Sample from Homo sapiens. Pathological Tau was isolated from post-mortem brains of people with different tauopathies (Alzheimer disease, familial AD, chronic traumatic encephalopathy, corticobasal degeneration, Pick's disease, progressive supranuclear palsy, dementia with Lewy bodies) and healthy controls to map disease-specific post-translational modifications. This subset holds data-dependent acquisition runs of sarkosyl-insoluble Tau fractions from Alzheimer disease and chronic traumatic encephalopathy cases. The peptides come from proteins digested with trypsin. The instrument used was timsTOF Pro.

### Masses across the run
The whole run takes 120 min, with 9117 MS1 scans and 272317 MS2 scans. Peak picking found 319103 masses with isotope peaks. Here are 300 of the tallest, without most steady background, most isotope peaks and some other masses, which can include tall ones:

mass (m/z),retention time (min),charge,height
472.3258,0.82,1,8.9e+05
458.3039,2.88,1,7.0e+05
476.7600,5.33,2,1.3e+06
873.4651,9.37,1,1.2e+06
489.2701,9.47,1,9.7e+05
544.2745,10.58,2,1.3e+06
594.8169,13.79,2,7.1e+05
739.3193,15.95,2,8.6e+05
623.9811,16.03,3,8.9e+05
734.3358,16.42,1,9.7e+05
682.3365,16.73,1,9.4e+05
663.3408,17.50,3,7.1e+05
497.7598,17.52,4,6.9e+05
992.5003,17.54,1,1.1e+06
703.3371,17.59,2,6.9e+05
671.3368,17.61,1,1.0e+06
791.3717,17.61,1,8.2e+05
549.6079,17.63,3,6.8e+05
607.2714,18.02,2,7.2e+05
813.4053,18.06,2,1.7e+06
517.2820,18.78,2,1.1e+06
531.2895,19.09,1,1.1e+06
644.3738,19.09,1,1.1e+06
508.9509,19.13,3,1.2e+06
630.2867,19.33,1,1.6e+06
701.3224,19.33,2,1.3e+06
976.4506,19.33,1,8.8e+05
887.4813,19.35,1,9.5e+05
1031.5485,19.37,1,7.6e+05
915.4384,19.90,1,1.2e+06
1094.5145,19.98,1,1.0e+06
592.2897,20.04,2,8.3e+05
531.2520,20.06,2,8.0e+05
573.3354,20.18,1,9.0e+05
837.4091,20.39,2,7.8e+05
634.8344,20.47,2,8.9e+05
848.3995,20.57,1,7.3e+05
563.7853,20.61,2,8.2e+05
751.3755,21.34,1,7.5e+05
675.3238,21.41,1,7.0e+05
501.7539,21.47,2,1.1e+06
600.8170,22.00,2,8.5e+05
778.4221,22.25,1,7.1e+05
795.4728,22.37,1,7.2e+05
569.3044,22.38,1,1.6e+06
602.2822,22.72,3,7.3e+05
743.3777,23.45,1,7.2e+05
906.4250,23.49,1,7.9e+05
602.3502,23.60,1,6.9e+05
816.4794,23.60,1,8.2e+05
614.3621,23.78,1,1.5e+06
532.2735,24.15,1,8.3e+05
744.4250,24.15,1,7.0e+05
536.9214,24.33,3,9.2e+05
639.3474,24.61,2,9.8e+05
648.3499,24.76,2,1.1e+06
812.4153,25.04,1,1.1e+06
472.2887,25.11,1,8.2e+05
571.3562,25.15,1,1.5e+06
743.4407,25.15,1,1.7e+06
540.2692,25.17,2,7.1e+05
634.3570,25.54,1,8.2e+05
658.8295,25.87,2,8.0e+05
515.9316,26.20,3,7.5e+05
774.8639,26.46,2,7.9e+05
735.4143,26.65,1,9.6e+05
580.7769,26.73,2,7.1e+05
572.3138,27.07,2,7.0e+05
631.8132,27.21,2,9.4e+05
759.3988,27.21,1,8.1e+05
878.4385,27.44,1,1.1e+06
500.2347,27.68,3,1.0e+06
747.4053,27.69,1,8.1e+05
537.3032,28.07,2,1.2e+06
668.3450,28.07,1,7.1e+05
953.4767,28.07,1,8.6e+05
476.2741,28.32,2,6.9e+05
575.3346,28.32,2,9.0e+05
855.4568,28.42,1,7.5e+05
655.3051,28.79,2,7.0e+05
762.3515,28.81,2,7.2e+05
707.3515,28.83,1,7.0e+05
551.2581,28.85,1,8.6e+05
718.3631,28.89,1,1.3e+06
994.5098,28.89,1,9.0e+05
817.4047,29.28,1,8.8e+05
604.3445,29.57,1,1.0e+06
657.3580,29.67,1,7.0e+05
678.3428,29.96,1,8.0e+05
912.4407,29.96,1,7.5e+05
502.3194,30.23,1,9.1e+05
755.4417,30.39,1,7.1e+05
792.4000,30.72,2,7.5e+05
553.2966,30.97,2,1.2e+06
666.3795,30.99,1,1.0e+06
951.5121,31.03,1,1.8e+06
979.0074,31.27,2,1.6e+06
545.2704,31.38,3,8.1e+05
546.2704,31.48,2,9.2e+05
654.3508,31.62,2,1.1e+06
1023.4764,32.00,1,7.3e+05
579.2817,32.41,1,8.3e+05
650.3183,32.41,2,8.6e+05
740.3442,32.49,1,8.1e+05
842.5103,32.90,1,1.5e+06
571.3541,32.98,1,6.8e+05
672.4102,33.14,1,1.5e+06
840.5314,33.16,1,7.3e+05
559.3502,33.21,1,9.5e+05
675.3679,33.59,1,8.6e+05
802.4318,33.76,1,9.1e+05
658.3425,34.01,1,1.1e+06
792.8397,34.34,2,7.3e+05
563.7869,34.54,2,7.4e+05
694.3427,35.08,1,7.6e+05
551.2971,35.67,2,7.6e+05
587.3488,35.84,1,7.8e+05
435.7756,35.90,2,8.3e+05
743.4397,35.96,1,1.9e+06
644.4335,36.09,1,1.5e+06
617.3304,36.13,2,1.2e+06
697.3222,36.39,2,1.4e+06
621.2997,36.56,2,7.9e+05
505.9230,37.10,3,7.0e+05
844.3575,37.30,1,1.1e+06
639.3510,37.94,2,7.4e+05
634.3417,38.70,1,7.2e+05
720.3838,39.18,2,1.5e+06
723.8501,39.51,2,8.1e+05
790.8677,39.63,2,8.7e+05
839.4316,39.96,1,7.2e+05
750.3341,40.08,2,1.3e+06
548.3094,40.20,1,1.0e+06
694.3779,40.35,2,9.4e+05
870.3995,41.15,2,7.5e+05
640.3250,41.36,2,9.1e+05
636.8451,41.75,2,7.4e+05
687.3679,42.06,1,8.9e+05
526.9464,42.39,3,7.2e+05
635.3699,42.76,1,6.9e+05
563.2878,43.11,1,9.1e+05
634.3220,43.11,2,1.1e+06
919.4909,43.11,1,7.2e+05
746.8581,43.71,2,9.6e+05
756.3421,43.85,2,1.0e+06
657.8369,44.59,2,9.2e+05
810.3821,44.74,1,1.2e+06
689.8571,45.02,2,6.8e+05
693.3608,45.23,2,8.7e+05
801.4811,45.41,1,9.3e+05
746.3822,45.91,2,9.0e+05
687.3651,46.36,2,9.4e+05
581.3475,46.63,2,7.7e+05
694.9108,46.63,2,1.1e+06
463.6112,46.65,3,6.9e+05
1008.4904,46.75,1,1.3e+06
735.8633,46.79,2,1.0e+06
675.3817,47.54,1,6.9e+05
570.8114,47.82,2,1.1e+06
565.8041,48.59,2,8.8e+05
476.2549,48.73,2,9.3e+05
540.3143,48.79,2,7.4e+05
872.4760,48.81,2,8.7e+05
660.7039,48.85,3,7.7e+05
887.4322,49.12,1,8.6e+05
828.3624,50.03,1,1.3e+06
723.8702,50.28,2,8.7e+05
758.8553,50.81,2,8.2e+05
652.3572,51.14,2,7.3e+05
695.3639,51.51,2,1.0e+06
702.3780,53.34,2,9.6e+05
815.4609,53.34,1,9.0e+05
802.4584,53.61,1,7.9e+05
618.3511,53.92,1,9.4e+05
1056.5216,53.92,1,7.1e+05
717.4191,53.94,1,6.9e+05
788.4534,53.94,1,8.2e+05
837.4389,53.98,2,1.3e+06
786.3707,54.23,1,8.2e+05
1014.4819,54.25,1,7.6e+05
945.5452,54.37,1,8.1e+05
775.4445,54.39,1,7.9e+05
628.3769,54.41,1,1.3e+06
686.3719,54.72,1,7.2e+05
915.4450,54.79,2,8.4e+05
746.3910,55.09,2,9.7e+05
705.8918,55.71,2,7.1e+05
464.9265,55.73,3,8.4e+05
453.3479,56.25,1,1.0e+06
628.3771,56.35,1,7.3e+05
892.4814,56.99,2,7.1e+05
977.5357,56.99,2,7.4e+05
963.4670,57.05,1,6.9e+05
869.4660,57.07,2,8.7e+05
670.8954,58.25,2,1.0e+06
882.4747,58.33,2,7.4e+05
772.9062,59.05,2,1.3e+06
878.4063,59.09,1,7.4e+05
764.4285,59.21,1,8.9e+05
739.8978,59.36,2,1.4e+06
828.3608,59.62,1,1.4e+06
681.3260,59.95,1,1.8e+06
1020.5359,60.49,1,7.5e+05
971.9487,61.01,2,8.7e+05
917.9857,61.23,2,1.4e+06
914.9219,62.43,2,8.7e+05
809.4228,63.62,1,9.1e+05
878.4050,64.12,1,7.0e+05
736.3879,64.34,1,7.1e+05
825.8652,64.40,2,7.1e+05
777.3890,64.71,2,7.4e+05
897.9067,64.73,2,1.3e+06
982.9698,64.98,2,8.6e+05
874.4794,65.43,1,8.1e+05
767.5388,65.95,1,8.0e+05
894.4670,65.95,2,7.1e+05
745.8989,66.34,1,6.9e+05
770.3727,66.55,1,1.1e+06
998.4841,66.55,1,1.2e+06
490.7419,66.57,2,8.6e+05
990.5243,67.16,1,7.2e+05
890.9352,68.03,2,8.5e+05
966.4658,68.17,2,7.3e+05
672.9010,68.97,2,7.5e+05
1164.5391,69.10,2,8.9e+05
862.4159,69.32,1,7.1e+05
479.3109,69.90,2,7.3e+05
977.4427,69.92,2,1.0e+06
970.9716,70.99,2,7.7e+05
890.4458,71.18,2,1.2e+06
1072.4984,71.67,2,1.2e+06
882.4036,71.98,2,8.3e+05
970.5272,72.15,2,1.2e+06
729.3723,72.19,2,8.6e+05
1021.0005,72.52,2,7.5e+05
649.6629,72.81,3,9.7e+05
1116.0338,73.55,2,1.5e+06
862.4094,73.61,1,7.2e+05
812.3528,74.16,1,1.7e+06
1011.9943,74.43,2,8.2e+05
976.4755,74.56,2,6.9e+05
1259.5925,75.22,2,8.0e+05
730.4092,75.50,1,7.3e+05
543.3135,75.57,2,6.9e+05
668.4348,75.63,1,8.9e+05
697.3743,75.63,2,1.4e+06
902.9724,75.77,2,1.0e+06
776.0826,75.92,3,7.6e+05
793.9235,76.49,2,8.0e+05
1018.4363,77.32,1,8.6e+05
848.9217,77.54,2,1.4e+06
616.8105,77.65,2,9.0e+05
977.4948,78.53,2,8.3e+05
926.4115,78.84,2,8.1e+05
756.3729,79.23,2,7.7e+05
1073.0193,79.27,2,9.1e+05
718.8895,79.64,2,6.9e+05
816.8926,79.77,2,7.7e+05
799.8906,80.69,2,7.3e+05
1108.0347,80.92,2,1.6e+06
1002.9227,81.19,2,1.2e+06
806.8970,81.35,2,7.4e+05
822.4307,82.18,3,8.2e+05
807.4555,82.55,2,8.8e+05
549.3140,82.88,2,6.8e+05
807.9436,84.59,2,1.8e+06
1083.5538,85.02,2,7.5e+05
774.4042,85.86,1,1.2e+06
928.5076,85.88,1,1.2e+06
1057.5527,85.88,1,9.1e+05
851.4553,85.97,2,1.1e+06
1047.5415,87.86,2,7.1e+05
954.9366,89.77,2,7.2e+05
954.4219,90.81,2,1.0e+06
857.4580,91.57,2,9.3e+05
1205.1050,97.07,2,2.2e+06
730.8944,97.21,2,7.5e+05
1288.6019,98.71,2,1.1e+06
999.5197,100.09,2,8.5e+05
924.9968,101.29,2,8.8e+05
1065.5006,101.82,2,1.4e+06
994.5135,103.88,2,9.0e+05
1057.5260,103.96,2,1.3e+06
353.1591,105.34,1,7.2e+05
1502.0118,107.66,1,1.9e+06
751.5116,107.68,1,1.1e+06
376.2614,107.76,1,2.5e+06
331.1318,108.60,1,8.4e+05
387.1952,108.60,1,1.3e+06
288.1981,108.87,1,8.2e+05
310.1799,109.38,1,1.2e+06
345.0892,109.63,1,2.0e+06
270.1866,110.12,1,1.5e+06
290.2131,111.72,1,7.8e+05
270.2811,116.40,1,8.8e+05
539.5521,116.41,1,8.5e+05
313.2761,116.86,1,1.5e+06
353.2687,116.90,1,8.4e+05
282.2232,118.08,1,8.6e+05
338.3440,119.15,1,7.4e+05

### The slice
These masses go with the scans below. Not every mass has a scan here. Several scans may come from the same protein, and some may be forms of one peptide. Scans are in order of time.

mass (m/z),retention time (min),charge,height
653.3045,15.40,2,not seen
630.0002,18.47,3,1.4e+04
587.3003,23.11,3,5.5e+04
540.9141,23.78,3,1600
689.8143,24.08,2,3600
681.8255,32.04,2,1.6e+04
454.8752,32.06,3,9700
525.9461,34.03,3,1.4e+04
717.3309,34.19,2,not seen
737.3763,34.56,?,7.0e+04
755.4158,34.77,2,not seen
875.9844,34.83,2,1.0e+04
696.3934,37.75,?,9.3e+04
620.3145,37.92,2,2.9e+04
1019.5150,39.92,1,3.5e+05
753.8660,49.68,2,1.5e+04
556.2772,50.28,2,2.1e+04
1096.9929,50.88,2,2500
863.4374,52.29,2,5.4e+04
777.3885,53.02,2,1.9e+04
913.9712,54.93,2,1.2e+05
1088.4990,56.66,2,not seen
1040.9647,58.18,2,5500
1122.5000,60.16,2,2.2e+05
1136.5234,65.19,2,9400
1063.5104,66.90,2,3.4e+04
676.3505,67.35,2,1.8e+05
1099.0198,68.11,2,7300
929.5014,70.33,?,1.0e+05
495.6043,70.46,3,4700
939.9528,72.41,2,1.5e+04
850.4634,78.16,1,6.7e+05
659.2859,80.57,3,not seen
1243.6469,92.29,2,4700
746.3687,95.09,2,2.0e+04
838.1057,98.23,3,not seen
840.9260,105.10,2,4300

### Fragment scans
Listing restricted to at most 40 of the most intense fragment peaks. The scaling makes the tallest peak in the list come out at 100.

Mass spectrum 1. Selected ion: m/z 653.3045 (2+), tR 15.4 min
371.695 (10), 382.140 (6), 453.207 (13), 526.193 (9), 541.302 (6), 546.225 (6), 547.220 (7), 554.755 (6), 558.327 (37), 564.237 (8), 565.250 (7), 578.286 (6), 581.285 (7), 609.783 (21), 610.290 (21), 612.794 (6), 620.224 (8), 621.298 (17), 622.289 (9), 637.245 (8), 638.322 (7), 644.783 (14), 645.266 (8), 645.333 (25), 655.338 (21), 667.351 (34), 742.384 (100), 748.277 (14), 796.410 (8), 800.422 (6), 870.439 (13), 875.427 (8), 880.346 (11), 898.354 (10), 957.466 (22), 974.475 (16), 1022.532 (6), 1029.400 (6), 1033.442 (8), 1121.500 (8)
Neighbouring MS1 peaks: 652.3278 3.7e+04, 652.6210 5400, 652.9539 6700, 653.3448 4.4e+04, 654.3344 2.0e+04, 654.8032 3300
Interpretation: SPM[+15.9949]C[+71.0371]NQPSINK (99%)
Protein: 3',5'-cyclic-AMP phosphodiesterase 4D (PDE4D, Q08499)
Interpreted peaks:
y5-17: 541.302
y5: 558.327
y10^2: 609.783
b5: 620.224
precursor-64^2: 621.298
precursor-17^2: 644.783
b6: 748.277
y7: 800.422
y8: 974.475
y9: 1121.500

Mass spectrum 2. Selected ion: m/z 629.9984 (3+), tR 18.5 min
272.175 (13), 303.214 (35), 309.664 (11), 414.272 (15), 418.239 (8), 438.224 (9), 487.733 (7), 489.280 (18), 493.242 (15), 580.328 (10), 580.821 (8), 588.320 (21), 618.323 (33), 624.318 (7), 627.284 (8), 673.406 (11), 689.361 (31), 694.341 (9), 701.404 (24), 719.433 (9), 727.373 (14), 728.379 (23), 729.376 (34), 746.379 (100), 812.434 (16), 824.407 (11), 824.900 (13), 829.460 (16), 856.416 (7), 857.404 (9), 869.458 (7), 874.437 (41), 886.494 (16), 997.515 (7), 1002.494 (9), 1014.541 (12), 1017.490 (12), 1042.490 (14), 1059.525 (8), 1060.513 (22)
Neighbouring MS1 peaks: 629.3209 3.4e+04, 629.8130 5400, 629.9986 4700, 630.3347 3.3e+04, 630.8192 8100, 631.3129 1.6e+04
Interpretation: KLTAC[+71.0371]LQGQQGAEADKR (99%)
Protein: Rho GTPase-activating protein 44 (ARHGAP44, Q17R89)
Interpreted peaks:
y2: 303.214
y5^2: 309.664
b4: 414.272
y3: 418.239
y4: 489.280
y9-17^2: 493.242
b5: 588.320
y5: 618.323
precursor-17^3: 624.318
a6: 673.406
y6: 689.361
b6: 701.404
y7-18: 728.379
y7: 746.379
b7-17: 812.434
b7: 829.460
y8-18: 856.416
y8-17: 857.404
b8-17: 869.458
y8: 874.437
b8: 886.494
b9-17: 997.515
y9: 1002.494
b9: 1014.541
y10-17: 1042.490
y10: 1059.525

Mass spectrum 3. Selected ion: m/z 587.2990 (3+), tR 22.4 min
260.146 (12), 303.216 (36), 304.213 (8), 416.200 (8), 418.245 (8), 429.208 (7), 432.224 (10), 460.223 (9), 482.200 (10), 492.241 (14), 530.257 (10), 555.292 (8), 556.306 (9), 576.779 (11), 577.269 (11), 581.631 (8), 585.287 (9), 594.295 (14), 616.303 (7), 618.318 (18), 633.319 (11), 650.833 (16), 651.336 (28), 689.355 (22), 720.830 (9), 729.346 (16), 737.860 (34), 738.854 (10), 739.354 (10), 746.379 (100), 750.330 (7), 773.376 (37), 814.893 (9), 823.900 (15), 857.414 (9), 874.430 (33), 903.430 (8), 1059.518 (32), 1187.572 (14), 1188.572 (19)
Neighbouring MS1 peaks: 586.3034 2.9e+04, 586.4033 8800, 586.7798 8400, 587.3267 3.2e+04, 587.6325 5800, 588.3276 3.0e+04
Relative to scan 2, this peptide measures about 128.10 Da lighter. Recurring here: scan 2's y2, y3, y5, y6, y7, y8 and y10. Moved by the same mass: that scan's b5 to 460.223 (b4 here).
Interpretation: LTAC[+71.0371]LQGQQGAEADKR (99%)
Protein: Rho GTPase-activating protein 44 (ARHGAP44, Q17R89)
Interpreted peaks:
y2: 303.216
internal C[+71.0371]LQ: 416.200
y3: 418.245
y8-17^2: 429.208
a4: 432.224
b4: 460.223
y13^3: 492.241
y10^2: 530.257
b5-18: 555.292
precursor-17^3: 581.631
y11-18^2: 585.287
y11^2: 594.295
y5: 618.318
y12^2: 650.833
y6: 689.355
y7-17: 729.346
y13^2: 737.860
y7: 746.379
y14^2: 773.376
y15-18^2: 814.893
y15^2: 823.900
y8-17: 857.414
y8: 874.430
y10: 1059.518
y11: 1187.572
y11 M+1: 1188.572

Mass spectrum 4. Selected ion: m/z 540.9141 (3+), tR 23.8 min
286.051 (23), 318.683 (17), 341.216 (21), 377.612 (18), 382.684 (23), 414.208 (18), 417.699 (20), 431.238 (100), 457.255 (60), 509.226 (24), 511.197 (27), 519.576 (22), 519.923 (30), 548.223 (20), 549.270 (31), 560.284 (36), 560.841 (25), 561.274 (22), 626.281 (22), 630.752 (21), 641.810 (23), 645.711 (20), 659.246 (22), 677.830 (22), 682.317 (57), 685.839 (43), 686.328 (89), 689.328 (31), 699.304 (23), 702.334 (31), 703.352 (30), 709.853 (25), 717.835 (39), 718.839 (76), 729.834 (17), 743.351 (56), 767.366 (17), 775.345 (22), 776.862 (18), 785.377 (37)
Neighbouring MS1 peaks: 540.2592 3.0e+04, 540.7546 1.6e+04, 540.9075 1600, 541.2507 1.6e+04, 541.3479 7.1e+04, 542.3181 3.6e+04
Interpretation: ADALREEM[+15.9949]EEAANR (99%)
Protein: Rho GTPase-activating protein 44 (ARHGAP44, Q17R89)
Interpreted peaks:
y4-17: 414.208
y4: 431.238
y5: 560.284
y11^2: 682.317
y12-64^2: 685.839
y6: 689.328
y12^2: 717.835
y13-64^2: 743.351
b7-18: 767.366
y13^2: 775.345
b7: 785.377

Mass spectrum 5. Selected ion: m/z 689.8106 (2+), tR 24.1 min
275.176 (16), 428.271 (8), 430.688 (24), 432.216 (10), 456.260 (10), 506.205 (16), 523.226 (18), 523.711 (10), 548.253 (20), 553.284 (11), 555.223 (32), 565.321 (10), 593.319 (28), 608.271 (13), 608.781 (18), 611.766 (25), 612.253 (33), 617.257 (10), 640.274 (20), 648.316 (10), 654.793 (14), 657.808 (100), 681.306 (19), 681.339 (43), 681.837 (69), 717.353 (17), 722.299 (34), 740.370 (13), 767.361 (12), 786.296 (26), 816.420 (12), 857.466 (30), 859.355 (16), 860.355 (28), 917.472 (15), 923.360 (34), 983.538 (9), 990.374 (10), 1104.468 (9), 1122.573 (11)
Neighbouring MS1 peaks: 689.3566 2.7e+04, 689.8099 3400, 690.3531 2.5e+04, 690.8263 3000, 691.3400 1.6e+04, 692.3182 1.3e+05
Interpretation: VGIWHC[+71.0371]GSC[+71.0371]M[+15.9949]K (99%)
Protein: Large ribosomal subunit protein eL43 (RPL37A, P61513)
Interpreted peaks:
b4: 456.260
y5-64: 548.253
y4: 555.223
a5: 565.321
b5: 593.319
y10-64^2: 608.271
y9^2: 611.766
y5: 612.253
y10^2: 640.274
precursor-64^2: 657.808
precursor-17^2: 681.306
y6-64: 722.299
b6: 767.361
y6: 786.296
y7-64: 859.355
y7: 923.360

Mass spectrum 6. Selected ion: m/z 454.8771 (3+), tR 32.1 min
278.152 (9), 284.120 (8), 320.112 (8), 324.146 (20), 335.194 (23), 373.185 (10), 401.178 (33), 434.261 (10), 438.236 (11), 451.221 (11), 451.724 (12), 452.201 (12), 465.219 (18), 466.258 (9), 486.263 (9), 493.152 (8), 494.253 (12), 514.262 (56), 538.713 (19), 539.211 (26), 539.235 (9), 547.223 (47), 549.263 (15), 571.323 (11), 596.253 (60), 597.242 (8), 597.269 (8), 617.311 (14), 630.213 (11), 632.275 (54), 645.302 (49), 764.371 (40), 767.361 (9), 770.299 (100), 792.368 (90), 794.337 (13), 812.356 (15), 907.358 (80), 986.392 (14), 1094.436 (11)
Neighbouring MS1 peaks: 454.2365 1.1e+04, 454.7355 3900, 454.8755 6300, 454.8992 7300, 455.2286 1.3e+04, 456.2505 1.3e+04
Against scan 5, the neutral mass is about 16.00 Da lighter. The peaks in common include scan 5's b6. Shifted by that mass, divided by the ion's charge: scan 5's y4 to 539.235, y5 to 596.253, y6 to 770.299, y7 to 907.358, y10^2 to 632.275.
Interpretation: VGIWHC[+71.0371]GSC[+71.0371]MK (99%)
Protein: Large ribosomal subunit protein eL43 (RPL37A, P61513)
Interpreted peaks:
y2: 278.152
internal WH: 324.146
y3: 452.201
internal C[+71.0371]GSC[+71.0371]: 493.152
internal GIWH: 494.253
y8-17^2: 538.713
y8-17^2 M+1: 539.211
y4: 539.235
y8^2: 547.223
y5: 596.253
y10^2: 632.275
b6: 767.361
y6: 770.299
y7: 907.358

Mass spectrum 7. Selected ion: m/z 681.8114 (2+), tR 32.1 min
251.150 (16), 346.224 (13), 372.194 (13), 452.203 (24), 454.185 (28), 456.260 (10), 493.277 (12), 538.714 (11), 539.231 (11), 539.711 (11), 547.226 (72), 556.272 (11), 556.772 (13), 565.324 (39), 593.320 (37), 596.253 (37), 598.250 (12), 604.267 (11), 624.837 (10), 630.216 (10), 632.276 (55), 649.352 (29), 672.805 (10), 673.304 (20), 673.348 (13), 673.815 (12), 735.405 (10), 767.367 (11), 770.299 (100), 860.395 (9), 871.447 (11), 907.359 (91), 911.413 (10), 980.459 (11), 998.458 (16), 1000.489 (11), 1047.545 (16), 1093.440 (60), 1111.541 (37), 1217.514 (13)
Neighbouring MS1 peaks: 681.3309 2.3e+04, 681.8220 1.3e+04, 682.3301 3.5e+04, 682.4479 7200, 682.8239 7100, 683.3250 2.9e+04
Same neutral mass as scan 6, in a different charge state and at about the same time. Recurring here: that scan's b6, y3, y4, y5, y6, y7, y8^2 and y10^2.
Interpretation: VGIWHC[+71.0371]GSC[+71.0371]MK (99%)
Protein: Large ribosomal subunit protein eL43 (RPL37A, P61513)
Interpreted peaks:
y3: 452.203
y7^2: 454.185
b4: 456.260
y8-17^2: 538.714
y4: 539.231
y8^2: 547.226
a5: 565.324
b5: 593.320
y5: 596.253
y10^2: 632.276
precursor-18^2: 672.805
b6: 767.367
y6: 770.299
y7: 907.359
b8: 911.413
y8: 1093.440

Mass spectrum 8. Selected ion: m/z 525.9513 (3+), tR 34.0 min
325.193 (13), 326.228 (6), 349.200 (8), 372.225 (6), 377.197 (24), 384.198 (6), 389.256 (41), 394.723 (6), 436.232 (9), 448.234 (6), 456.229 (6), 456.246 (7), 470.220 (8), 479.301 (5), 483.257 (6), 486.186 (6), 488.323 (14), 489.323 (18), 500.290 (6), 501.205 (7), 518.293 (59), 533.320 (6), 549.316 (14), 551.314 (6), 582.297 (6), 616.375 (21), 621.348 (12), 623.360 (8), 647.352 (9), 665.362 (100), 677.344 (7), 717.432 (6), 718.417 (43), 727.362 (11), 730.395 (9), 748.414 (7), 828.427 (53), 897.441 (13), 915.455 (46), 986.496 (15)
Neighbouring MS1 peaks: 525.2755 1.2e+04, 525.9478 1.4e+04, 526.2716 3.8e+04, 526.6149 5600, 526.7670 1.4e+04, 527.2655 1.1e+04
Interpretation: HKPVQASYFETLR (99%)
Protein: Diphosphoinositol polyphosphate phosphohydrolase 1 (NUDT3, O95989)
Interpreted peaks:
y3-17: 372.225
y3: 389.256
b8^2: 456.246
internal PVQAS: 483.257
y4-18: 500.290
y4: 518.293
y5-18: 647.352
y5: 665.362
b7-18: 730.395
b7: 748.414
y6: 828.427
y7-18: 897.441
y7: 915.455
y8: 986.496

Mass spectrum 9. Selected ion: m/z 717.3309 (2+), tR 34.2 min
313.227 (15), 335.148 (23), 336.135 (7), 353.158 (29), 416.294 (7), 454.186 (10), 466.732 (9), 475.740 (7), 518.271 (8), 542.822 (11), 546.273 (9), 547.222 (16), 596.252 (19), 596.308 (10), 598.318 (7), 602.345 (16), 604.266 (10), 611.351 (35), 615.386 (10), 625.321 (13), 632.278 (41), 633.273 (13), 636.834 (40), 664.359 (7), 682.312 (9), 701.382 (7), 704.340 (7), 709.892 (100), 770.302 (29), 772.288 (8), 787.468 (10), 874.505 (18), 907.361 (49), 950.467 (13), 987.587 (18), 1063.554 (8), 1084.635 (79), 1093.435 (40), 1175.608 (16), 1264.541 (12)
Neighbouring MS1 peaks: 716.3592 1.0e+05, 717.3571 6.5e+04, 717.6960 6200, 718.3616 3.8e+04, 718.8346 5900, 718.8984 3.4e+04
Relative to scan 6, the neutral mass is about 71.04 Da heavier. Recurring here: that scan's y5, y6, y7, y8^2 and y10^2.
Interpretation: AVGIWHC[+71.0371]GSC[+71.0371]MK (90%)
Protein: Large ribosomal subunit protein eL43 (RPL37A, P61513)
Interpreted peaks:
y7^2: 454.186
y8^2: 547.222
y5: 596.252
y10^2: 632.278
b6: 664.359
y6: 770.302
y7: 907.361
y8: 1093.435

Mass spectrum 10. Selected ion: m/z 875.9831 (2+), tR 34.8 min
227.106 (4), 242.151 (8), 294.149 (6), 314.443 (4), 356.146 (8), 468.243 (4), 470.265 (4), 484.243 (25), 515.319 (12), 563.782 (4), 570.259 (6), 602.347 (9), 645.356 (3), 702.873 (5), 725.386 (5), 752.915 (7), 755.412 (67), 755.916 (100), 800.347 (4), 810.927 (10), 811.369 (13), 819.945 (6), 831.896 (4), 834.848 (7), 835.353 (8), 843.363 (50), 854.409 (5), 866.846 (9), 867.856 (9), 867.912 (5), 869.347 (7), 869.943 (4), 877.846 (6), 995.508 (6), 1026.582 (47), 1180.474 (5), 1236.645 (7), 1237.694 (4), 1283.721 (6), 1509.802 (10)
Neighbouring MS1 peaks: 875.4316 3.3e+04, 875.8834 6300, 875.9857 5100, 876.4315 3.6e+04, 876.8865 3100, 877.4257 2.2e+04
Interpretation: IQPEEKPVEVSPAVTK (90%)
Protein: Spartin (SPART, Q8N0X7)
Interpreted peaks:
b2: 242.151
internal PEE: 356.146
b4: 468.243
internal PEEK: 484.243
y5: 515.319
y6: 602.347
b13^2: 702.873
b6: 725.386
y14^2: 755.412
y14^2 M+1: 755.916
y15-17^2: 810.927
y10: 1026.582
b11: 1236.645
y12: 1283.721
y14: 1509.802

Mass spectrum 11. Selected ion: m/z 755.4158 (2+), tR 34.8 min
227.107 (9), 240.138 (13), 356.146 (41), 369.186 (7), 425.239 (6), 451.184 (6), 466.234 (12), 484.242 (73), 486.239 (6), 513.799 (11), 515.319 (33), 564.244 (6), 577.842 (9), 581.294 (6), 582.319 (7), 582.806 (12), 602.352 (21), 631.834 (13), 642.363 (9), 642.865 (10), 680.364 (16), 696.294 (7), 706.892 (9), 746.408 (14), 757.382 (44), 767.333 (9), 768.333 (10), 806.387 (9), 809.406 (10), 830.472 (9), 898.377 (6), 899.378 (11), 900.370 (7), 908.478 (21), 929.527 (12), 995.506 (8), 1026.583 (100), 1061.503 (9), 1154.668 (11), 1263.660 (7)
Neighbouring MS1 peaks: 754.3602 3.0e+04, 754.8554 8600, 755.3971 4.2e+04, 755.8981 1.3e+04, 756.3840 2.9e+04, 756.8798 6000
Relative to scan 10, the neutral mass is about 241.13 Da lighter. Recurring here: scan 10's y5, y6 and y10. Shifted by that mass: scan 10's b6 to 484.242 (b4 here), b11 to 995.506 (b9 here).
Interpretation: PEEKPVEVSPAVTK (99%)
Protein: Spartin (SPART, Q8N0X7)
Interpreted peaks:
b3: 356.146
internal PVEV: 425.239
b4-18: 466.234
b4: 484.242
y10^2: 513.799
y5: 515.319
y11^2: 577.842
b5: 581.294
y6: 602.352
b12^2: 631.834
y12^2: 642.363
y12^2 M+1: 642.865
b6: 680.364
y13^2: 706.892
precursor-18^2: 746.408
b7: 809.406
y8: 830.472
b8: 908.478
y9: 929.527
b9: 995.506
y10: 1026.583
y11: 1154.668

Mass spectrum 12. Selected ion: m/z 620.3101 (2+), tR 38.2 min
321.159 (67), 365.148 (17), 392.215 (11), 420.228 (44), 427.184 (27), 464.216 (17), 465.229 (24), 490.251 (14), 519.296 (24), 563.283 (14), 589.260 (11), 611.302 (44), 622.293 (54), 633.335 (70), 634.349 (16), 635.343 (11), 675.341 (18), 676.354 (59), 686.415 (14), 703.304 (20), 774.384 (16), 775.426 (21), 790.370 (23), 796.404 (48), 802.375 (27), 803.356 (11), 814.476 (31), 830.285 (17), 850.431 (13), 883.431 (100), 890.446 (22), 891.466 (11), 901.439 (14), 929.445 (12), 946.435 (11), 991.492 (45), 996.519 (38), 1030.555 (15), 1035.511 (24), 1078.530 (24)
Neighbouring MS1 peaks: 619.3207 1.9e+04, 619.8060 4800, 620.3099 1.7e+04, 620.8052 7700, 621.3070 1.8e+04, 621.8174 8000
Interpretation: QDISYNVVC[+71.0371]K (99%)
Protein: Ephrin type-A receptor 4 (EPHA4, P54764)
Interpreted peaks:
y2: 321.159
internal SYN: 365.148
y3: 420.228
b4-17: 427.184
internal SYNV: 464.216
y8-17^2: 490.251
y4: 519.296
b5-18: 589.260
precursor-18^2: 611.302
y5: 633.335
b6-18: 703.304
y6: 796.404
b7-18: 802.375
b7-17: 803.356
y7: 883.431
b8-18: 901.439
y8: 996.519

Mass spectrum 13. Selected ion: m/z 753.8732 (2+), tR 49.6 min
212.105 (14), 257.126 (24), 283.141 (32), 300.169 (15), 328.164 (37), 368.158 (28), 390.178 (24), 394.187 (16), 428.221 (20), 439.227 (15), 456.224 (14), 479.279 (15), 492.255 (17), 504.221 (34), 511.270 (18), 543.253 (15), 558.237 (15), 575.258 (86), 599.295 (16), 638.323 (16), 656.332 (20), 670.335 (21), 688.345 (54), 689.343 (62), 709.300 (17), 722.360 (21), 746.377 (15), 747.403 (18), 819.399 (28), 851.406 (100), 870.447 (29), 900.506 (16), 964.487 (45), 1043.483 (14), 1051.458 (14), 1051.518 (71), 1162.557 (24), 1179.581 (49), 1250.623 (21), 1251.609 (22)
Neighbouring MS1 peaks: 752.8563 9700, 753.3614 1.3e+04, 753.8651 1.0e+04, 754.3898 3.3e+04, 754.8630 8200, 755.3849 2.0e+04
Interpretation: GGAAAQSLYIANHAY (99%)
Protein: Fructose-bisphosphate aldolase C (ALDOC, P09972)
Interpreted peaks:
b4: 257.126
a5: 300.169
b5: 328.164
y3: 390.178
internal ANHA: 394.187
b6: 456.224
y4: 504.221
b7: 543.253
y5-17: 558.237
y5: 575.258
b8-18: 638.323
b8: 656.332
y6: 688.345
b9: 819.399
y7: 851.406
y8: 964.487
y9: 1051.518
y10-17: 1162.557
y10: 1179.581
y11: 1250.623

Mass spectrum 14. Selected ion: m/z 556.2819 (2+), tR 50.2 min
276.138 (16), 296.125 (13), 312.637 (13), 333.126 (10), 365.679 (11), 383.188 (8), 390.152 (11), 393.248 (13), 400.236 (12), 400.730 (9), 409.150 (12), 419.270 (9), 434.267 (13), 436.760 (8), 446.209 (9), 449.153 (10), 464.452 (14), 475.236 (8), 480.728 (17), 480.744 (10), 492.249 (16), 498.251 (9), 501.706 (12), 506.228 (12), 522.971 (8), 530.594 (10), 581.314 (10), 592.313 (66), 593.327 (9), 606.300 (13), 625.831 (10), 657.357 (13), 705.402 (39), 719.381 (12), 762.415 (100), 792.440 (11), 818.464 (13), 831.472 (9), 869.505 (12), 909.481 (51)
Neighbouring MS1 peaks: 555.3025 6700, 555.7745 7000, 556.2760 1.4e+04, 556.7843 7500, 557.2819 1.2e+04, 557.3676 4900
Interpretation: SDFGLC[+71.0371]TGLK (80%)
Protein: Serine/threonine-protein kinase 38-like (STK38L, Q9Y2H1) (or a close relative), if the peptide is right
Interpreted peaks:
internal GLC[+71.0371]T: 446.209
y5: 592.313
y6: 705.402
y7: 762.415
y8: 909.481

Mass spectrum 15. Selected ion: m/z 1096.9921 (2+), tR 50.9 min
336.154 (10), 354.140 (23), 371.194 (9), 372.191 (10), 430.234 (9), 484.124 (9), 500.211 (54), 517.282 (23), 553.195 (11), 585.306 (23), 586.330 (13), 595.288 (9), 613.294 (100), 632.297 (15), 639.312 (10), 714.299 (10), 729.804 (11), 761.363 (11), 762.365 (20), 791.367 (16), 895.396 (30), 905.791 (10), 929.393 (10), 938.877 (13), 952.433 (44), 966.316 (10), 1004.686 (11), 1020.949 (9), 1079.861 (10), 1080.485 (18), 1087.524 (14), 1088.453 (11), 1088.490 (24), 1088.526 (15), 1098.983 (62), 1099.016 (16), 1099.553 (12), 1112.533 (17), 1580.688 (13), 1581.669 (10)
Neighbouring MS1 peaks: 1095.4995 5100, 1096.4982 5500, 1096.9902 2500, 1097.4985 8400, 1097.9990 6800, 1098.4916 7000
Interpretation: NQQEIPSYLN[+0.9840]DEPPEGSM[+15.9949]K (30%)
Protein: Transmembrane protein 263 (TMEM263, Q8WUH6), if the peptide is right
Interpreted peaks:
b3-17: 354.140
internal QEI: 371.194
b4: 500.211
b5-18: 595.288
b5: 613.294
y7: 761.363
precursor-17^2: 1088.490
y14: 1580.688

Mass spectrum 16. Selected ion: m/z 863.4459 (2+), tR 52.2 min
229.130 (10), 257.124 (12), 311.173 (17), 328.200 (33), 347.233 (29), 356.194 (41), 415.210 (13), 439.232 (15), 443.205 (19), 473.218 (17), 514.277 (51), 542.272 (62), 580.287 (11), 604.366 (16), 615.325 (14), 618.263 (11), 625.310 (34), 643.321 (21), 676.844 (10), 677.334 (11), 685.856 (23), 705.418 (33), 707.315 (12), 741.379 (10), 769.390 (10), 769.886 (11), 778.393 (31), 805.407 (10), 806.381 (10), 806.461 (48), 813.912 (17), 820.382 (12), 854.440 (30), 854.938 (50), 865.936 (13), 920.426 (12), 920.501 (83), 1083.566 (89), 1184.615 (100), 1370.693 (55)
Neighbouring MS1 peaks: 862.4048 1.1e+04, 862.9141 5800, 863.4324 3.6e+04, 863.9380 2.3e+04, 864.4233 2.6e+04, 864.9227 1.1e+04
Interpretation: VAGGAWTYNTTSAVTVK (99%)
Protein: Large ribosomal subunit protein eL43 (RPL37A, P61513)
Interpreted peaks:
internal AGGA: 257.124
a5: 328.200
y3: 347.233
b5: 356.194
a6: 514.277
b6: 542.272
y6: 604.366
a7: 615.325
b7-18: 625.310
b7: 643.321
y12-18^2: 676.844
y12-17^2: 677.334
y12^2: 685.856
y7: 705.418
y15-18^2: 769.390
y15-17^2: 769.886
y15^2: 778.393
y16-17^2: 805.407
b8: 806.381
y8: 806.461
y16^2: 813.912
precursor-18^2: 854.440
precursor-17^2: 854.938
b9: 920.426
y9: 920.501
y10: 1083.566
y11: 1184.615
y12: 1370.693

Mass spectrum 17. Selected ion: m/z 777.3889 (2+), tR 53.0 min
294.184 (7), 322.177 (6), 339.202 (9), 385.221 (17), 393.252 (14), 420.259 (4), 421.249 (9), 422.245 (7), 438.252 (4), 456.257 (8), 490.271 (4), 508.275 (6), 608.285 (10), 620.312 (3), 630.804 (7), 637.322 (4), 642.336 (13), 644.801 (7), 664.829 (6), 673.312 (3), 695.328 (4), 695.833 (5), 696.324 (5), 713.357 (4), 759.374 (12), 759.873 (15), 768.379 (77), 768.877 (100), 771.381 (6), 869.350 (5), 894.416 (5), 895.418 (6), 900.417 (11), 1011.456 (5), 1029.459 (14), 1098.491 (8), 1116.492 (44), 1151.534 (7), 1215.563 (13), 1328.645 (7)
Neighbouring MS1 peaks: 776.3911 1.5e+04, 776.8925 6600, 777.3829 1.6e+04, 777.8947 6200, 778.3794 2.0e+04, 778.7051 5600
Interpretation: QPIVSEEEWAHTK (99%)
Protein: Carnitine O-acetyltransferase (CRAT, P43155)
Interpreted peaks:
b3-17: 322.177
b3: 339.202
y3: 385.221
b4-18: 420.259
b4-17: 421.249
y4-18: 438.252
y4: 456.257
b5-17: 508.275
y10^2: 608.285
b6-17: 637.322
y5: 642.336
b11-18^2: 644.801
y11^2: 664.829
b12-18^2: 695.328
b12-18^2 M+1: 695.833
y12^2: 713.357
precursor-18^2: 768.379
precursor-17^2: 768.877
y6: 771.381
b8-18: 894.416
b8-17: 895.418
y7: 900.417
y8-18: 1011.456
y8: 1029.459
b9: 1098.491
y9: 1116.492
b10-18: 1151.534
y10: 1215.563
y11: 1328.645

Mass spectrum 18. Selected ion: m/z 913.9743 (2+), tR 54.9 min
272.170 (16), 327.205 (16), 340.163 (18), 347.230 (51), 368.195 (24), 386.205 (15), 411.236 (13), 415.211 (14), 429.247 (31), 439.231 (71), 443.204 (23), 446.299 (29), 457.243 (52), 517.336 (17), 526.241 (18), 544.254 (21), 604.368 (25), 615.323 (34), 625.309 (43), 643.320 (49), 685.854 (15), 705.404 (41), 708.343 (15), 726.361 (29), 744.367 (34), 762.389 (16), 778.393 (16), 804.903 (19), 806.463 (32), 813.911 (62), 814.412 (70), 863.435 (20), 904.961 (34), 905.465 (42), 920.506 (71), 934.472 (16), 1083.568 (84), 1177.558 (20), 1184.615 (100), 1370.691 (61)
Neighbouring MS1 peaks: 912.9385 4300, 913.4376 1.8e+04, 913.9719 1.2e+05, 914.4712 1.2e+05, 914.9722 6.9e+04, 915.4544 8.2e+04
Compared with scan 16, this peptide measures about 101.06 Da heavier. The peaks in common include that scan's y8, y9, y10, y11, y12, y12^2, y15^2 and y16^2. Shifted by that mass: scan 16's b5 to 457.243 (b6 here), b6 to 643.320 (b7 here), b7 to 744.367 (b8 here).
Interpretation: TVAGGAWTYNTTSAVTVK (99%)
Protein: Large ribosomal subunit protein eL43 (RPL37A, P61513)
Interpreted peaks:
y3: 347.230
b5-18: 368.195
b5: 386.205
a6: 429.247
b6-18: 439.231
y4: 446.299
b6: 457.243
y5: 517.336
y6: 604.368
a7: 615.323
b7-18: 625.309
b7: 643.320
y12^2: 685.854
b8-18: 726.361
b8: 744.367
y15^2: 778.393
y16-18^2: 804.903
y8: 806.463
y16^2: 813.911
y16^2 M+1: 814.412
y17^2: 863.435
precursor-18^2: 904.961
precursor-17^2: 905.465
y9: 920.506
y10: 1083.568
y11: 1184.615
y12: 1370.691

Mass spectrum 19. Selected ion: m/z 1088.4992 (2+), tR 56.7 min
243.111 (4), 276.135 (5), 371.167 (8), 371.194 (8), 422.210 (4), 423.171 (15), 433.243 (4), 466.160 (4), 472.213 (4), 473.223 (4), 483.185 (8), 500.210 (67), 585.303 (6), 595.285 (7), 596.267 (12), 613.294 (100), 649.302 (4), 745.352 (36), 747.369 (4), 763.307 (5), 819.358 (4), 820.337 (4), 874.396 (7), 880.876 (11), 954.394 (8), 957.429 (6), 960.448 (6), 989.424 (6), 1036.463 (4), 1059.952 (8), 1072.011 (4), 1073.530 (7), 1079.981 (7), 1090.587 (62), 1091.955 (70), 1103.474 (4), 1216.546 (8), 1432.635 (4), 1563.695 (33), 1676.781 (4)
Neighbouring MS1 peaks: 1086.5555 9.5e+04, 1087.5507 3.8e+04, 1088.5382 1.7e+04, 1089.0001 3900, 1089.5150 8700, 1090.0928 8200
Interpretation: NQQEIPSYLNDEPPEGSMK (99%)
Protein: Transmembrane protein 263 (TMEM263, Q8WUH6)
Interpreted peaks:
b2: 243.111
b3: 371.167
internal QEI: 371.194
y4: 422.210
a4: 472.213
b4-17: 483.185
b4: 500.210
a5: 585.303
b5-18: 595.285
b5-17: 596.267
b5: 613.294
y7: 745.352
y8: 874.396
b8: 960.448
y9: 989.424
b9: 1073.530
precursor-17^2: 1079.981
y10: 1103.474
y11: 1216.546
y14: 1563.695
y15: 1676.781

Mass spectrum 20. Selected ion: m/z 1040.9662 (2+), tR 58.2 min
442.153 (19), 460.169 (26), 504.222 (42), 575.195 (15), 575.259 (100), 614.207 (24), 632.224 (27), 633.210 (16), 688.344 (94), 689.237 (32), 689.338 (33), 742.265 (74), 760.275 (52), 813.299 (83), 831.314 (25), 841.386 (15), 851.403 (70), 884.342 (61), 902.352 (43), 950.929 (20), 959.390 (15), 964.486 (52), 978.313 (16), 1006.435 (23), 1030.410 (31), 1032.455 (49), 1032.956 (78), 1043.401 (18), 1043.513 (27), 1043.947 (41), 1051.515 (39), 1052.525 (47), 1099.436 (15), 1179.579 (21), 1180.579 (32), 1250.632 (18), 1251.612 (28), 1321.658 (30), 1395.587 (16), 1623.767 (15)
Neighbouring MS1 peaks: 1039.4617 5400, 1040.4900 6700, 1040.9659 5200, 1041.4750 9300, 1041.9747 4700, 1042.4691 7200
Relative to scan 13, this peptide measures about 574.19 Da heavier. Shared peaks include scan 13's y4, y5, y6, y7, y8, y9, y10 and y11. Moved by the same mass: that scan's b4 to 831.314 (b10 here), b5 to 902.352 (b11 here), b6 to 1030.410 (b12 here).
Interpretation: EGSGEDGGAAAQSLYIANHAY (99%)
Protein: Fructose-bisphosphate aldolase C (ALDOC, P09972)
Interpreted peaks:
b5-18: 442.153
b5: 460.169
y4: 504.222
b6: 575.195
y5: 575.259
b7-18: 614.207
b7: 632.224
y6: 688.344
b8: 689.237
b9-18: 742.265
b9: 760.275
b10-18: 813.299
b10: 831.314
y7: 851.403
b11-18: 884.342
b11: 902.352
y8: 964.486
b12: 1030.410
precursor-17^2: 1032.455
precursor-17^2 M+1: 1032.956
y9: 1051.515
y9 M+1: 1052.525
b13-18: 1099.436
y10: 1179.579
y11: 1250.632
y12: 1321.658

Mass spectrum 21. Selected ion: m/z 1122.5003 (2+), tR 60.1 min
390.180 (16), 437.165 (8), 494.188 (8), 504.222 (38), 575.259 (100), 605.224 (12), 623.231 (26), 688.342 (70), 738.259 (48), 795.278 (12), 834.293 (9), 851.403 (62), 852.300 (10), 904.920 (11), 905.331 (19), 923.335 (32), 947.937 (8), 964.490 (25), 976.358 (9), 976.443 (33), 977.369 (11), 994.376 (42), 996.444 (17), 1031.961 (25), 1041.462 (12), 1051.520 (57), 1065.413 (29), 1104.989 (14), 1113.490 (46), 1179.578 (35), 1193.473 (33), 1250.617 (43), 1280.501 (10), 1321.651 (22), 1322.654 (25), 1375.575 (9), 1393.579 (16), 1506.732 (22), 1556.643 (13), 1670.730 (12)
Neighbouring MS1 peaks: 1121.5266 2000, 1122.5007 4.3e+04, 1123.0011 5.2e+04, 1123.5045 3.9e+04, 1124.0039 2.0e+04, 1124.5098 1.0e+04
Compared with scan 20, the neutral mass is about 163.07 Da heavier. The peaks in common include scan 20's y5, y6, y7, y8, y9, y10, y11 and y12. Moved by the same mass: scan 20's b5 to 623.231 (b6 here), b6 to 738.259 (b7 here), b7 to 795.278 (b8 here), b8 to 852.300 (b9 here), b9 to 923.335 (b10 here).
Interpretation: YEGSGEDGGAAAQSLYIANHAY (99%)
Protein: Fructose-bisphosphate aldolase C (ALDOC, P09972)
Interpreted peaks:
y3: 390.180
b4: 437.165
b5: 494.188
y4: 504.222
y5: 575.259
b6-18: 605.224
b6: 623.231
y6: 688.342
b7: 738.259
b8: 795.278
b9-18: 834.293
y7: 851.403
b9: 852.300
b10-18: 905.331
b10: 923.335
y19^2: 947.937
y8: 964.490
b11-18: 976.358
y20^2: 976.443
b11: 994.376
b20^2: 996.444
b21^2: 1031.961
y9: 1051.520
b12: 1065.413
precursor-18^2: 1113.490
y10: 1179.578
b13: 1193.473
y11: 1250.617
b14: 1280.501
y12: 1321.651
y12 M+1: 1322.654
b15-18: 1375.575
b15: 1393.579
y15: 1506.732
b16: 1556.643

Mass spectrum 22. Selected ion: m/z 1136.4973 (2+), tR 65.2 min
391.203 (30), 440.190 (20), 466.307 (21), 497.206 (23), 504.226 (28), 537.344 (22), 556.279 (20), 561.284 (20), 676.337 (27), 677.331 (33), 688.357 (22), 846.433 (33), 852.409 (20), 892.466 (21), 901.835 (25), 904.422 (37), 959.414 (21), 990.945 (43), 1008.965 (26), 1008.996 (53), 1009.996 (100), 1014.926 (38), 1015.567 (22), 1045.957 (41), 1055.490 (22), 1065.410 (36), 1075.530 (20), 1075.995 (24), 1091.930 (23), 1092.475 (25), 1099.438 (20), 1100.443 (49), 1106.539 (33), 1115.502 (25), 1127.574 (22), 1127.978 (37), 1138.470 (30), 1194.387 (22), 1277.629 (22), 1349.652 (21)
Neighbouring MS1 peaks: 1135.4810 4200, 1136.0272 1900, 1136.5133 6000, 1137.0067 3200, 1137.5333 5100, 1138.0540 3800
Interpretation: YEGSGEDGGAAAQS[+27.9949]LYIANHAY (35%)
Protein: Fructose-bisphosphate aldolase C (ALDOC, P09972), if the peptide is right
Interpreted peaks:
y4: 504.226
b21^2: 1045.957
b12: 1065.410
precursor-17^2: 1127.978
y12: 1349.652

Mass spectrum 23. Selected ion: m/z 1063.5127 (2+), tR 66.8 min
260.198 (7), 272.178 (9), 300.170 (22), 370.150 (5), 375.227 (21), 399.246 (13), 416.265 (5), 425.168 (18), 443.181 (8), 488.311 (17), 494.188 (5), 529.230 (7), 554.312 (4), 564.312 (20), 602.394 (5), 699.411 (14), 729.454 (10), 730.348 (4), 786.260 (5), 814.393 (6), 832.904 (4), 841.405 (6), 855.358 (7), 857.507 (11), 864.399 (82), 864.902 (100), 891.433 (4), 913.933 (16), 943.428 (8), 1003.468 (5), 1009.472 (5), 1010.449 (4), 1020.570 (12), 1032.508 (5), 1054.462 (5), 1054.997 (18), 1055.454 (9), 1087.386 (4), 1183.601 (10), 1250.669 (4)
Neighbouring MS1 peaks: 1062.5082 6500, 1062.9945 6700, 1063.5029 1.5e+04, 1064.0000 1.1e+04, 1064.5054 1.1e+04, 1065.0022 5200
Interpretation: WIVPGGGM[+15.9949]EPEEEPSVAAVR (90%)
Protein: Diphosphoinositol polyphosphate phosphohydrolase 1 (NUDT3, O95989)
Interpreted peaks:
a2: 272.178
b2: 300.170
b3: 399.246
y4: 416.265
internal EEPS: 443.181
y7: 699.411
y13^2: 730.348
b8: 814.393
y17^2: 864.399
y17^2 M+1: 864.902
y18^2: 913.933
b9: 943.428
precursor-17^2: 1054.997
y11: 1183.601

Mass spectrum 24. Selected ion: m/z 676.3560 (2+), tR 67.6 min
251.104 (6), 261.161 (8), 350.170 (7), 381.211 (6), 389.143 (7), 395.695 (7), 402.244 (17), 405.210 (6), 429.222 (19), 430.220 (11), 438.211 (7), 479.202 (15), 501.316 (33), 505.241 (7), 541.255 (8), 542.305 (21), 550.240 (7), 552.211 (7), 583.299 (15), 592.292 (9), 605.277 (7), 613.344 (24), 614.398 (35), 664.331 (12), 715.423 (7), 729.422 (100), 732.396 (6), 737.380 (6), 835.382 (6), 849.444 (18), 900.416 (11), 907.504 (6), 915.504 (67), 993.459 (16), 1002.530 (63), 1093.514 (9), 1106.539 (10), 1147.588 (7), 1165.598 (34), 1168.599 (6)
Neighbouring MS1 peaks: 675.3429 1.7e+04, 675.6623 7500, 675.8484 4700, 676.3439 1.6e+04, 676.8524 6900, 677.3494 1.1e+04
Interpretation: SVYSWDIVVQR (99%)
Protein: Eukaryotic translation initiation factor 3 subunit D (EIF3D, O15371)
Interpreted peaks:
b3: 350.170
internal SWD: 389.143
y3: 402.244
y4: 501.316
y9^2: 583.299
b5-18: 605.277
y5: 614.398
y6: 729.422
y7: 915.504
y8: 1002.530
y9-18: 1147.588
y9: 1165.598

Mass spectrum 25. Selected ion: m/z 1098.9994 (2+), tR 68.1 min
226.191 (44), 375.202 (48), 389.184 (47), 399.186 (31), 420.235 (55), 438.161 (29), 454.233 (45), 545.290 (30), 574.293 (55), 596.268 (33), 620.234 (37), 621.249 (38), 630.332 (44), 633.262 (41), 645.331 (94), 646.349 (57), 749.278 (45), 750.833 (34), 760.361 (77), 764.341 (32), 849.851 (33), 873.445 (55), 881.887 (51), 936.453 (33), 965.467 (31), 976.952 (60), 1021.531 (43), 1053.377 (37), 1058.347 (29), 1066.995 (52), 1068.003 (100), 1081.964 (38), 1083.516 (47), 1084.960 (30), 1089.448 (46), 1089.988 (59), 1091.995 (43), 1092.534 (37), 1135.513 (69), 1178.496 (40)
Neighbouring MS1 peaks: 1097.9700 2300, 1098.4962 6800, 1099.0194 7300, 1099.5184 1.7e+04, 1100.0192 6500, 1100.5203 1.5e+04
Interpretation: M[+15.9949]PPYDEQTQAFIDAAQEAR (90%)
Protein: Glucosidase 2 subunit beta (PRKCSH, P14314)
Interpreted peaks:
y3: 375.202
y5: 574.293
b5: 620.234
y6: 645.331
b6: 749.278
y7: 760.361
y8: 873.445
y17^2: 976.952
precursor-64^2: 1066.995
precursor-18^2: 1089.988

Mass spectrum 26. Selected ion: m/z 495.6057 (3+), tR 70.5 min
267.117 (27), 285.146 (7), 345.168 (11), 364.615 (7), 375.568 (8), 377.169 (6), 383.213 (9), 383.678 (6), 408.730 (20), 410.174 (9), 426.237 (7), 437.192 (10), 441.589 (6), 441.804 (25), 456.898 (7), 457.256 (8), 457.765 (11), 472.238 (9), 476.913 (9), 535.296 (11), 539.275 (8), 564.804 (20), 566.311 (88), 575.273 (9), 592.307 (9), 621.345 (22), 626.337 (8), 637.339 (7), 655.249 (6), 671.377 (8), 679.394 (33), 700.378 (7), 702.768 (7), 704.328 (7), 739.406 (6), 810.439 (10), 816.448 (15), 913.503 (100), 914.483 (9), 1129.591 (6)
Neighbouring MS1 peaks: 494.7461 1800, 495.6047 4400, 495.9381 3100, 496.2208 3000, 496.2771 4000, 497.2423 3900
Interpretation: SGVLSQPHLPFFR (99%)
Protein: Dual specificity mitogen-activated protein kinase kinase 7 (MAP2K7, O14733)
Interpreted peaks:
y6^2: 408.730
b5-18: 426.237
y7^2: 457.256
y9^2: 564.804
y4: 566.311
y10^2: 621.345
y5: 679.394
y6: 816.448
y7: 913.503

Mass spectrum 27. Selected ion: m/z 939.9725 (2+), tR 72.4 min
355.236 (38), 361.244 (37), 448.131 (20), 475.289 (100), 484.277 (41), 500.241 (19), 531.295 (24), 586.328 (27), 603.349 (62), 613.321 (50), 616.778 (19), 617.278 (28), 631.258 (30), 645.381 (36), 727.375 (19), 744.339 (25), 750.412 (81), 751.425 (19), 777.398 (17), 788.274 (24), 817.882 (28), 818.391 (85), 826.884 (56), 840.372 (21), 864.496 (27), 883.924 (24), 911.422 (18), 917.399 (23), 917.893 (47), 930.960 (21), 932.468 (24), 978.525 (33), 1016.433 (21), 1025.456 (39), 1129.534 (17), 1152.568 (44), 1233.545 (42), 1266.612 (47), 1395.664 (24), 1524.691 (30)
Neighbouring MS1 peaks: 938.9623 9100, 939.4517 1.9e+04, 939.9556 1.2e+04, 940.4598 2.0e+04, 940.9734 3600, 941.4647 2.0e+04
Interpretation: LLQEENC[+71.0371]DIFQNLTK (99%)
Protein: 3',5'-cyclic-AMP phosphodiesterase 4D (PDE4D, Q08499)
Interpreted peaks:
b3: 355.236
y3: 361.244
y4: 475.289
b4: 484.277
y5-17: 586.328
y5: 603.349
b5: 613.321
b6: 727.375
y6: 750.412
y13-18^2: 817.882
y13^2: 826.884
precursor-18^2: 930.960
y8: 978.525
b8: 1016.433
b9: 1129.534
y9: 1152.568
y10: 1266.612
y11: 1395.664
y12: 1524.691

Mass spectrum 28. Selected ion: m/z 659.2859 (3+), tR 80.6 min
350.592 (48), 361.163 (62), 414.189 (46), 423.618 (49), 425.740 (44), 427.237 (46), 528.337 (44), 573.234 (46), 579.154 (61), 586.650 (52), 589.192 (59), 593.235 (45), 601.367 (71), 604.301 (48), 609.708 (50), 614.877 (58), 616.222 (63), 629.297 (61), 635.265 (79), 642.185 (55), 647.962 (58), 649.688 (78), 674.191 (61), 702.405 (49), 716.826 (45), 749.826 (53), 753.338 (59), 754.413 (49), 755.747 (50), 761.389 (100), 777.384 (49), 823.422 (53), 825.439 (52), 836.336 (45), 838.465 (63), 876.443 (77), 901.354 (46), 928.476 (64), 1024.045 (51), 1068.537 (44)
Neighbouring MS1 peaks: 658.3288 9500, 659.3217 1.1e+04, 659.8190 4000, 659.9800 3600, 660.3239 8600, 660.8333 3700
Interpretation: not identified

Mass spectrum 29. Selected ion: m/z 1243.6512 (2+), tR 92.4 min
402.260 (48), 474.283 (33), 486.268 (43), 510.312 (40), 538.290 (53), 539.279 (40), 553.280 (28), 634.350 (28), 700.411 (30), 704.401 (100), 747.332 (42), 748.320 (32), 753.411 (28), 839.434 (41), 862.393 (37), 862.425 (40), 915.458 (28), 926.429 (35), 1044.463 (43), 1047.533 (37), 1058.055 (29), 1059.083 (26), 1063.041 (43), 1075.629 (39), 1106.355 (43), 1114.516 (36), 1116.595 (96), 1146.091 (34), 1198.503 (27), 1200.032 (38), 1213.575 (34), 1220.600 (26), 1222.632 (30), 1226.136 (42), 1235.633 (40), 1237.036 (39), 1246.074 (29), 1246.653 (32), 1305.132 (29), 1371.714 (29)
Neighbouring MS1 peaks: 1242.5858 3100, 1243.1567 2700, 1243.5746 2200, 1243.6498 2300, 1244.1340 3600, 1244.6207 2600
Interpretation: LAADPSVVNLGQGFPDISPPTYVK as its M+1 isotope (55%)
Protein: Kynurenine--oxoglutarate transaminase 3 (KYAT3, Q6YP21), if the peptide is right
Interpreted peaks:
y6: 704.401
b8: 753.411
y20^2: 1058.055
y10: 1116.595
b13: 1222.632
y11-17: 1246.653

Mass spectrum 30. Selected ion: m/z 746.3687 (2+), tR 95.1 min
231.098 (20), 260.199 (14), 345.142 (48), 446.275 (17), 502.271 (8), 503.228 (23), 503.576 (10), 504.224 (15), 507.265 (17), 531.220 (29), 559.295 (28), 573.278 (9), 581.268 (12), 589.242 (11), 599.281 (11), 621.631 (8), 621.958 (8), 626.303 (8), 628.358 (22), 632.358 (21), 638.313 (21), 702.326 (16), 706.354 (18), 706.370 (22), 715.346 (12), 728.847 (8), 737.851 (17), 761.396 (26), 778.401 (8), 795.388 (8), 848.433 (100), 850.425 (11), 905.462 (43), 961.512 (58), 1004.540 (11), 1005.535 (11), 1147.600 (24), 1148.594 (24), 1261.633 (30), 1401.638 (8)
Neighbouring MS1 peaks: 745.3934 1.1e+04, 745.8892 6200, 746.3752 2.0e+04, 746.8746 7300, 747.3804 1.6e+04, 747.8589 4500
Interpretation: TENWLSEWWLK (99%)
Protein: Carnitine O-acetyltransferase (CRAT, P43155)
Interpreted peaks:
b2: 231.098
y2: 260.199
b3: 345.142
y3: 446.275
a4: 503.228
b4: 531.220
internal SEWW: 589.242
b5-18: 626.303
y4: 632.358
precursor-17^2: 737.851
y5: 761.396
y6: 848.433
y7: 961.512
y8: 1147.600
y8 M+1: 1148.594
y9: 1261.633
Likely interfering peptide: NHGVVMPDANKENTLNQLVGAAFGAAGQR, 4+, precursor 745.63. Ions: y5 502.271, b5 507.265, y6 559.295, b6 638.313, y7 706.370, y10 905.462

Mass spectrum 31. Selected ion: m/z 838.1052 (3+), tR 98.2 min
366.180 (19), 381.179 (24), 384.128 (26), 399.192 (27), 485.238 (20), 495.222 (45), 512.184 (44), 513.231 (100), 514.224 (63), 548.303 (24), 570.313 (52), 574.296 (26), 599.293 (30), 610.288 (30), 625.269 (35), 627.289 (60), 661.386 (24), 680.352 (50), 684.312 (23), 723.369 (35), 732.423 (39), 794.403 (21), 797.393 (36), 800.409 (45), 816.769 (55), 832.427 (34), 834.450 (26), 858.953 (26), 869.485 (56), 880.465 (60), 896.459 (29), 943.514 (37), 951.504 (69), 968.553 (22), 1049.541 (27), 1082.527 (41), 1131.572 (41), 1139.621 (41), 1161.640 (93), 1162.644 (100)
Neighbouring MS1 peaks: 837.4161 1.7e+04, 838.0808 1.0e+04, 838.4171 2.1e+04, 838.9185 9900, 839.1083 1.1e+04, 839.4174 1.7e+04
Interpretation: LAKTQGNVFATDAILATLM[+15.9949]SC[+71.0371]TR (60%)
Protein: Eukaryotic translation initiation factor 3 subunit D (EIF3D, O15371), if the peptide is right
Interpreted peaks:
y6^2: 399.192
y22^3: 800.409
precursor-64^3: 816.769
precursor-17^3: 832.427
y9: 1082.527

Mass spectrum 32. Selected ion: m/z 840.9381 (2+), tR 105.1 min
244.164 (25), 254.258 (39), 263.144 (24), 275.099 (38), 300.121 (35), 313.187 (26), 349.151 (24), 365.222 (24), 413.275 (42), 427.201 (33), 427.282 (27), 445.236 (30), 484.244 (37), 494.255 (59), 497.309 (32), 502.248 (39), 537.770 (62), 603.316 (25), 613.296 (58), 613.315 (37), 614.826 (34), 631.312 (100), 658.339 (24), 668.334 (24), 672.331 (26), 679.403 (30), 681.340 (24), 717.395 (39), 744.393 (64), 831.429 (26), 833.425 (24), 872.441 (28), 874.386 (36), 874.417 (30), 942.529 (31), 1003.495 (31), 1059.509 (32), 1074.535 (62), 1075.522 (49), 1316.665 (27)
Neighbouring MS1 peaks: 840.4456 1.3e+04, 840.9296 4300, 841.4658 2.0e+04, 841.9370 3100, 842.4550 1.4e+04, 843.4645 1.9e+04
Interpretation: LSPDAFIQMALQLAY (99%)
Protein: Carnitine O-acetyltransferase (CRAT, P43155)
Interpreted peaks:
internal SPD: 300.121
internal ALQ: 313.187
b5: 484.244
y4: 494.255
a6: 603.316
b6-18: 613.296
b6: 631.312
b7: 744.393
b8: 872.441
b9: 1003.495
b10: 1074.535

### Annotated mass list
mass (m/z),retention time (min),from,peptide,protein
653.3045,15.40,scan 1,SPM[+15.9949]C[+71.0371]NQPSINK,PDE4D
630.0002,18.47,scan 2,KLTAC[+71.0371]LQGQQGAEADKR,ARHGAP44
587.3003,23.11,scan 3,LTAC[+71.0371]LQGQQGAEADKR,ARHGAP44
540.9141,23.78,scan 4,ADALREEM[+15.9949]EEAANR,ARHGAP44
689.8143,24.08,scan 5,VGIWHC[+71.0371]GSC[+71.0371]M[+15.9949]K,RPL37A
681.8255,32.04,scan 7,VGIWHC[+71.0371]GSC[+71.0371]MK,RPL37A
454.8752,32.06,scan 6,VGIWHC[+71.0371]GSC[+71.0371]MK,RPL37A
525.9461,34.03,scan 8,HKPVQASYFETLR,NUDT3
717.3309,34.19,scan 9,AVGIWHC[+71.0371]GSC[+71.0371]MK,RPL37A
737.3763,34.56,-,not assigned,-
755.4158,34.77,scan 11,PEEKPVEVSPAVTK,SPART
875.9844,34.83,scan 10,IQPEEKPVEVSPAVTK,SPART
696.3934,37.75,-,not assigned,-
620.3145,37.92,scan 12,QDISYNVVC[+71.0371]K,EPHA4
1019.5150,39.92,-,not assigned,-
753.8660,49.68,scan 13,GGAAAQSLYIANHAY,ALDOC
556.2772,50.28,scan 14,SDFGLC[+71.0371]TGLK (uncertain),"STK38L (or a close relative), if the peptide is right"
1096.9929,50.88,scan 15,NQQEIPSYLN[+0.9840]DEPPEGSM[+15.9949]K (only a guess),"TMEM263, if the peptide is right"
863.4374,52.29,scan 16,VAGGAWTYNTTSAVTVK,RPL37A
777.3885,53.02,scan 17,QPIVSEEEWAHTK,CRAT
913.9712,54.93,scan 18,TVAGGAWTYNTTSAVTVK,RPL37A
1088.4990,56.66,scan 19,NQQEIPSYLNDEPPEGSMK,TMEM263
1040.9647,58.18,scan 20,EGSGEDGGAAAQSLYIANHAY,ALDOC
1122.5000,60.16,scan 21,YEGSGEDGGAAAQSLYIANHAY,ALDOC
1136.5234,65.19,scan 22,YEGSGEDGGAAAQS[+27.9949]LYIANHAY (only a guess),"ALDOC, if the peptide is right"
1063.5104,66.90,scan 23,WIVPGGGM[+15.9949]EPEEEPSVAAVR,NUDT3
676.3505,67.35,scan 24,SVYSWDIVVQR,EIF3D
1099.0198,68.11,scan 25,M[+15.9949]PPYDEQTQAFIDAAQEAR,PRKCSH
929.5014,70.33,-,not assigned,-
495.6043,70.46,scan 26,SGVLSQPHLPFFR,MAP2K7
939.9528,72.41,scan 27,LLQEENC[+71.0371]DIFQNLTK,PDE4D
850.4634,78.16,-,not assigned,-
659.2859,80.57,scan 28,not assigned,-
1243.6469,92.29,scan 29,LAADPSVVNLGQGFPDISPPTYVK as its M+1 isotope (uncertain),"KYAT3, if the peptide is right"
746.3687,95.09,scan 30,TENWLSEWWLK,CRAT
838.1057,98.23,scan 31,LAKTQGNVFATDAILATLM[+15.9949]SC[+71.0371]TR (uncertain),"EIF3D, if the peptide is right"
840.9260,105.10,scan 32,LSPDAFIQMALQLAY,CRAT

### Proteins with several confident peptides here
- Scans 1 and 27: 2 peptides of 3',5'-cyclic-AMP phosphodiesterase 4D (PDE4D, Q08499). These scans cover residues 255-265 and 542-556 of its 809 residues.
- Scans 2, 3 and 4: 3 peptides of Rho GTPase-activating protein 44 (ARHGAP44, Q17R89). These scans cover residues 49-65 and 176-189 of its 818 residues.
- Scans 5, 6, 7, 9, 16 and 18: 4 peptides of Large ribosomal subunit protein eL43 (RPL37A, P61513). These scans cover residues 51-80 of its 92 residues.
- Scans 8 and 23: 2 peptides of Diphosphoinositol polyphosphate phosphohydrolase 1 (NUDT3, O95989). These scans cover residues 46-65 and 132-144 of its 172 residues.
- Scans 10 and 11: 2 peptides of Spartin (SPART, Q8N0X7). These scans cover residues 460-475 of its 666 residues.
- Scans 13, 20 and 21: 3 peptides of Fructose-bisphosphate aldolase C (ALDOC, P09972). These scans cover residues 343-364 of its 364 residues. Scan 22 may belong here too.
- Scans 17, 30 and 32: 3 peptides of Carnitine O-acetyltransferase (CRAT, P43155). These scans cover residues 55-67, 94-104 and 427-441 of its 626 residues.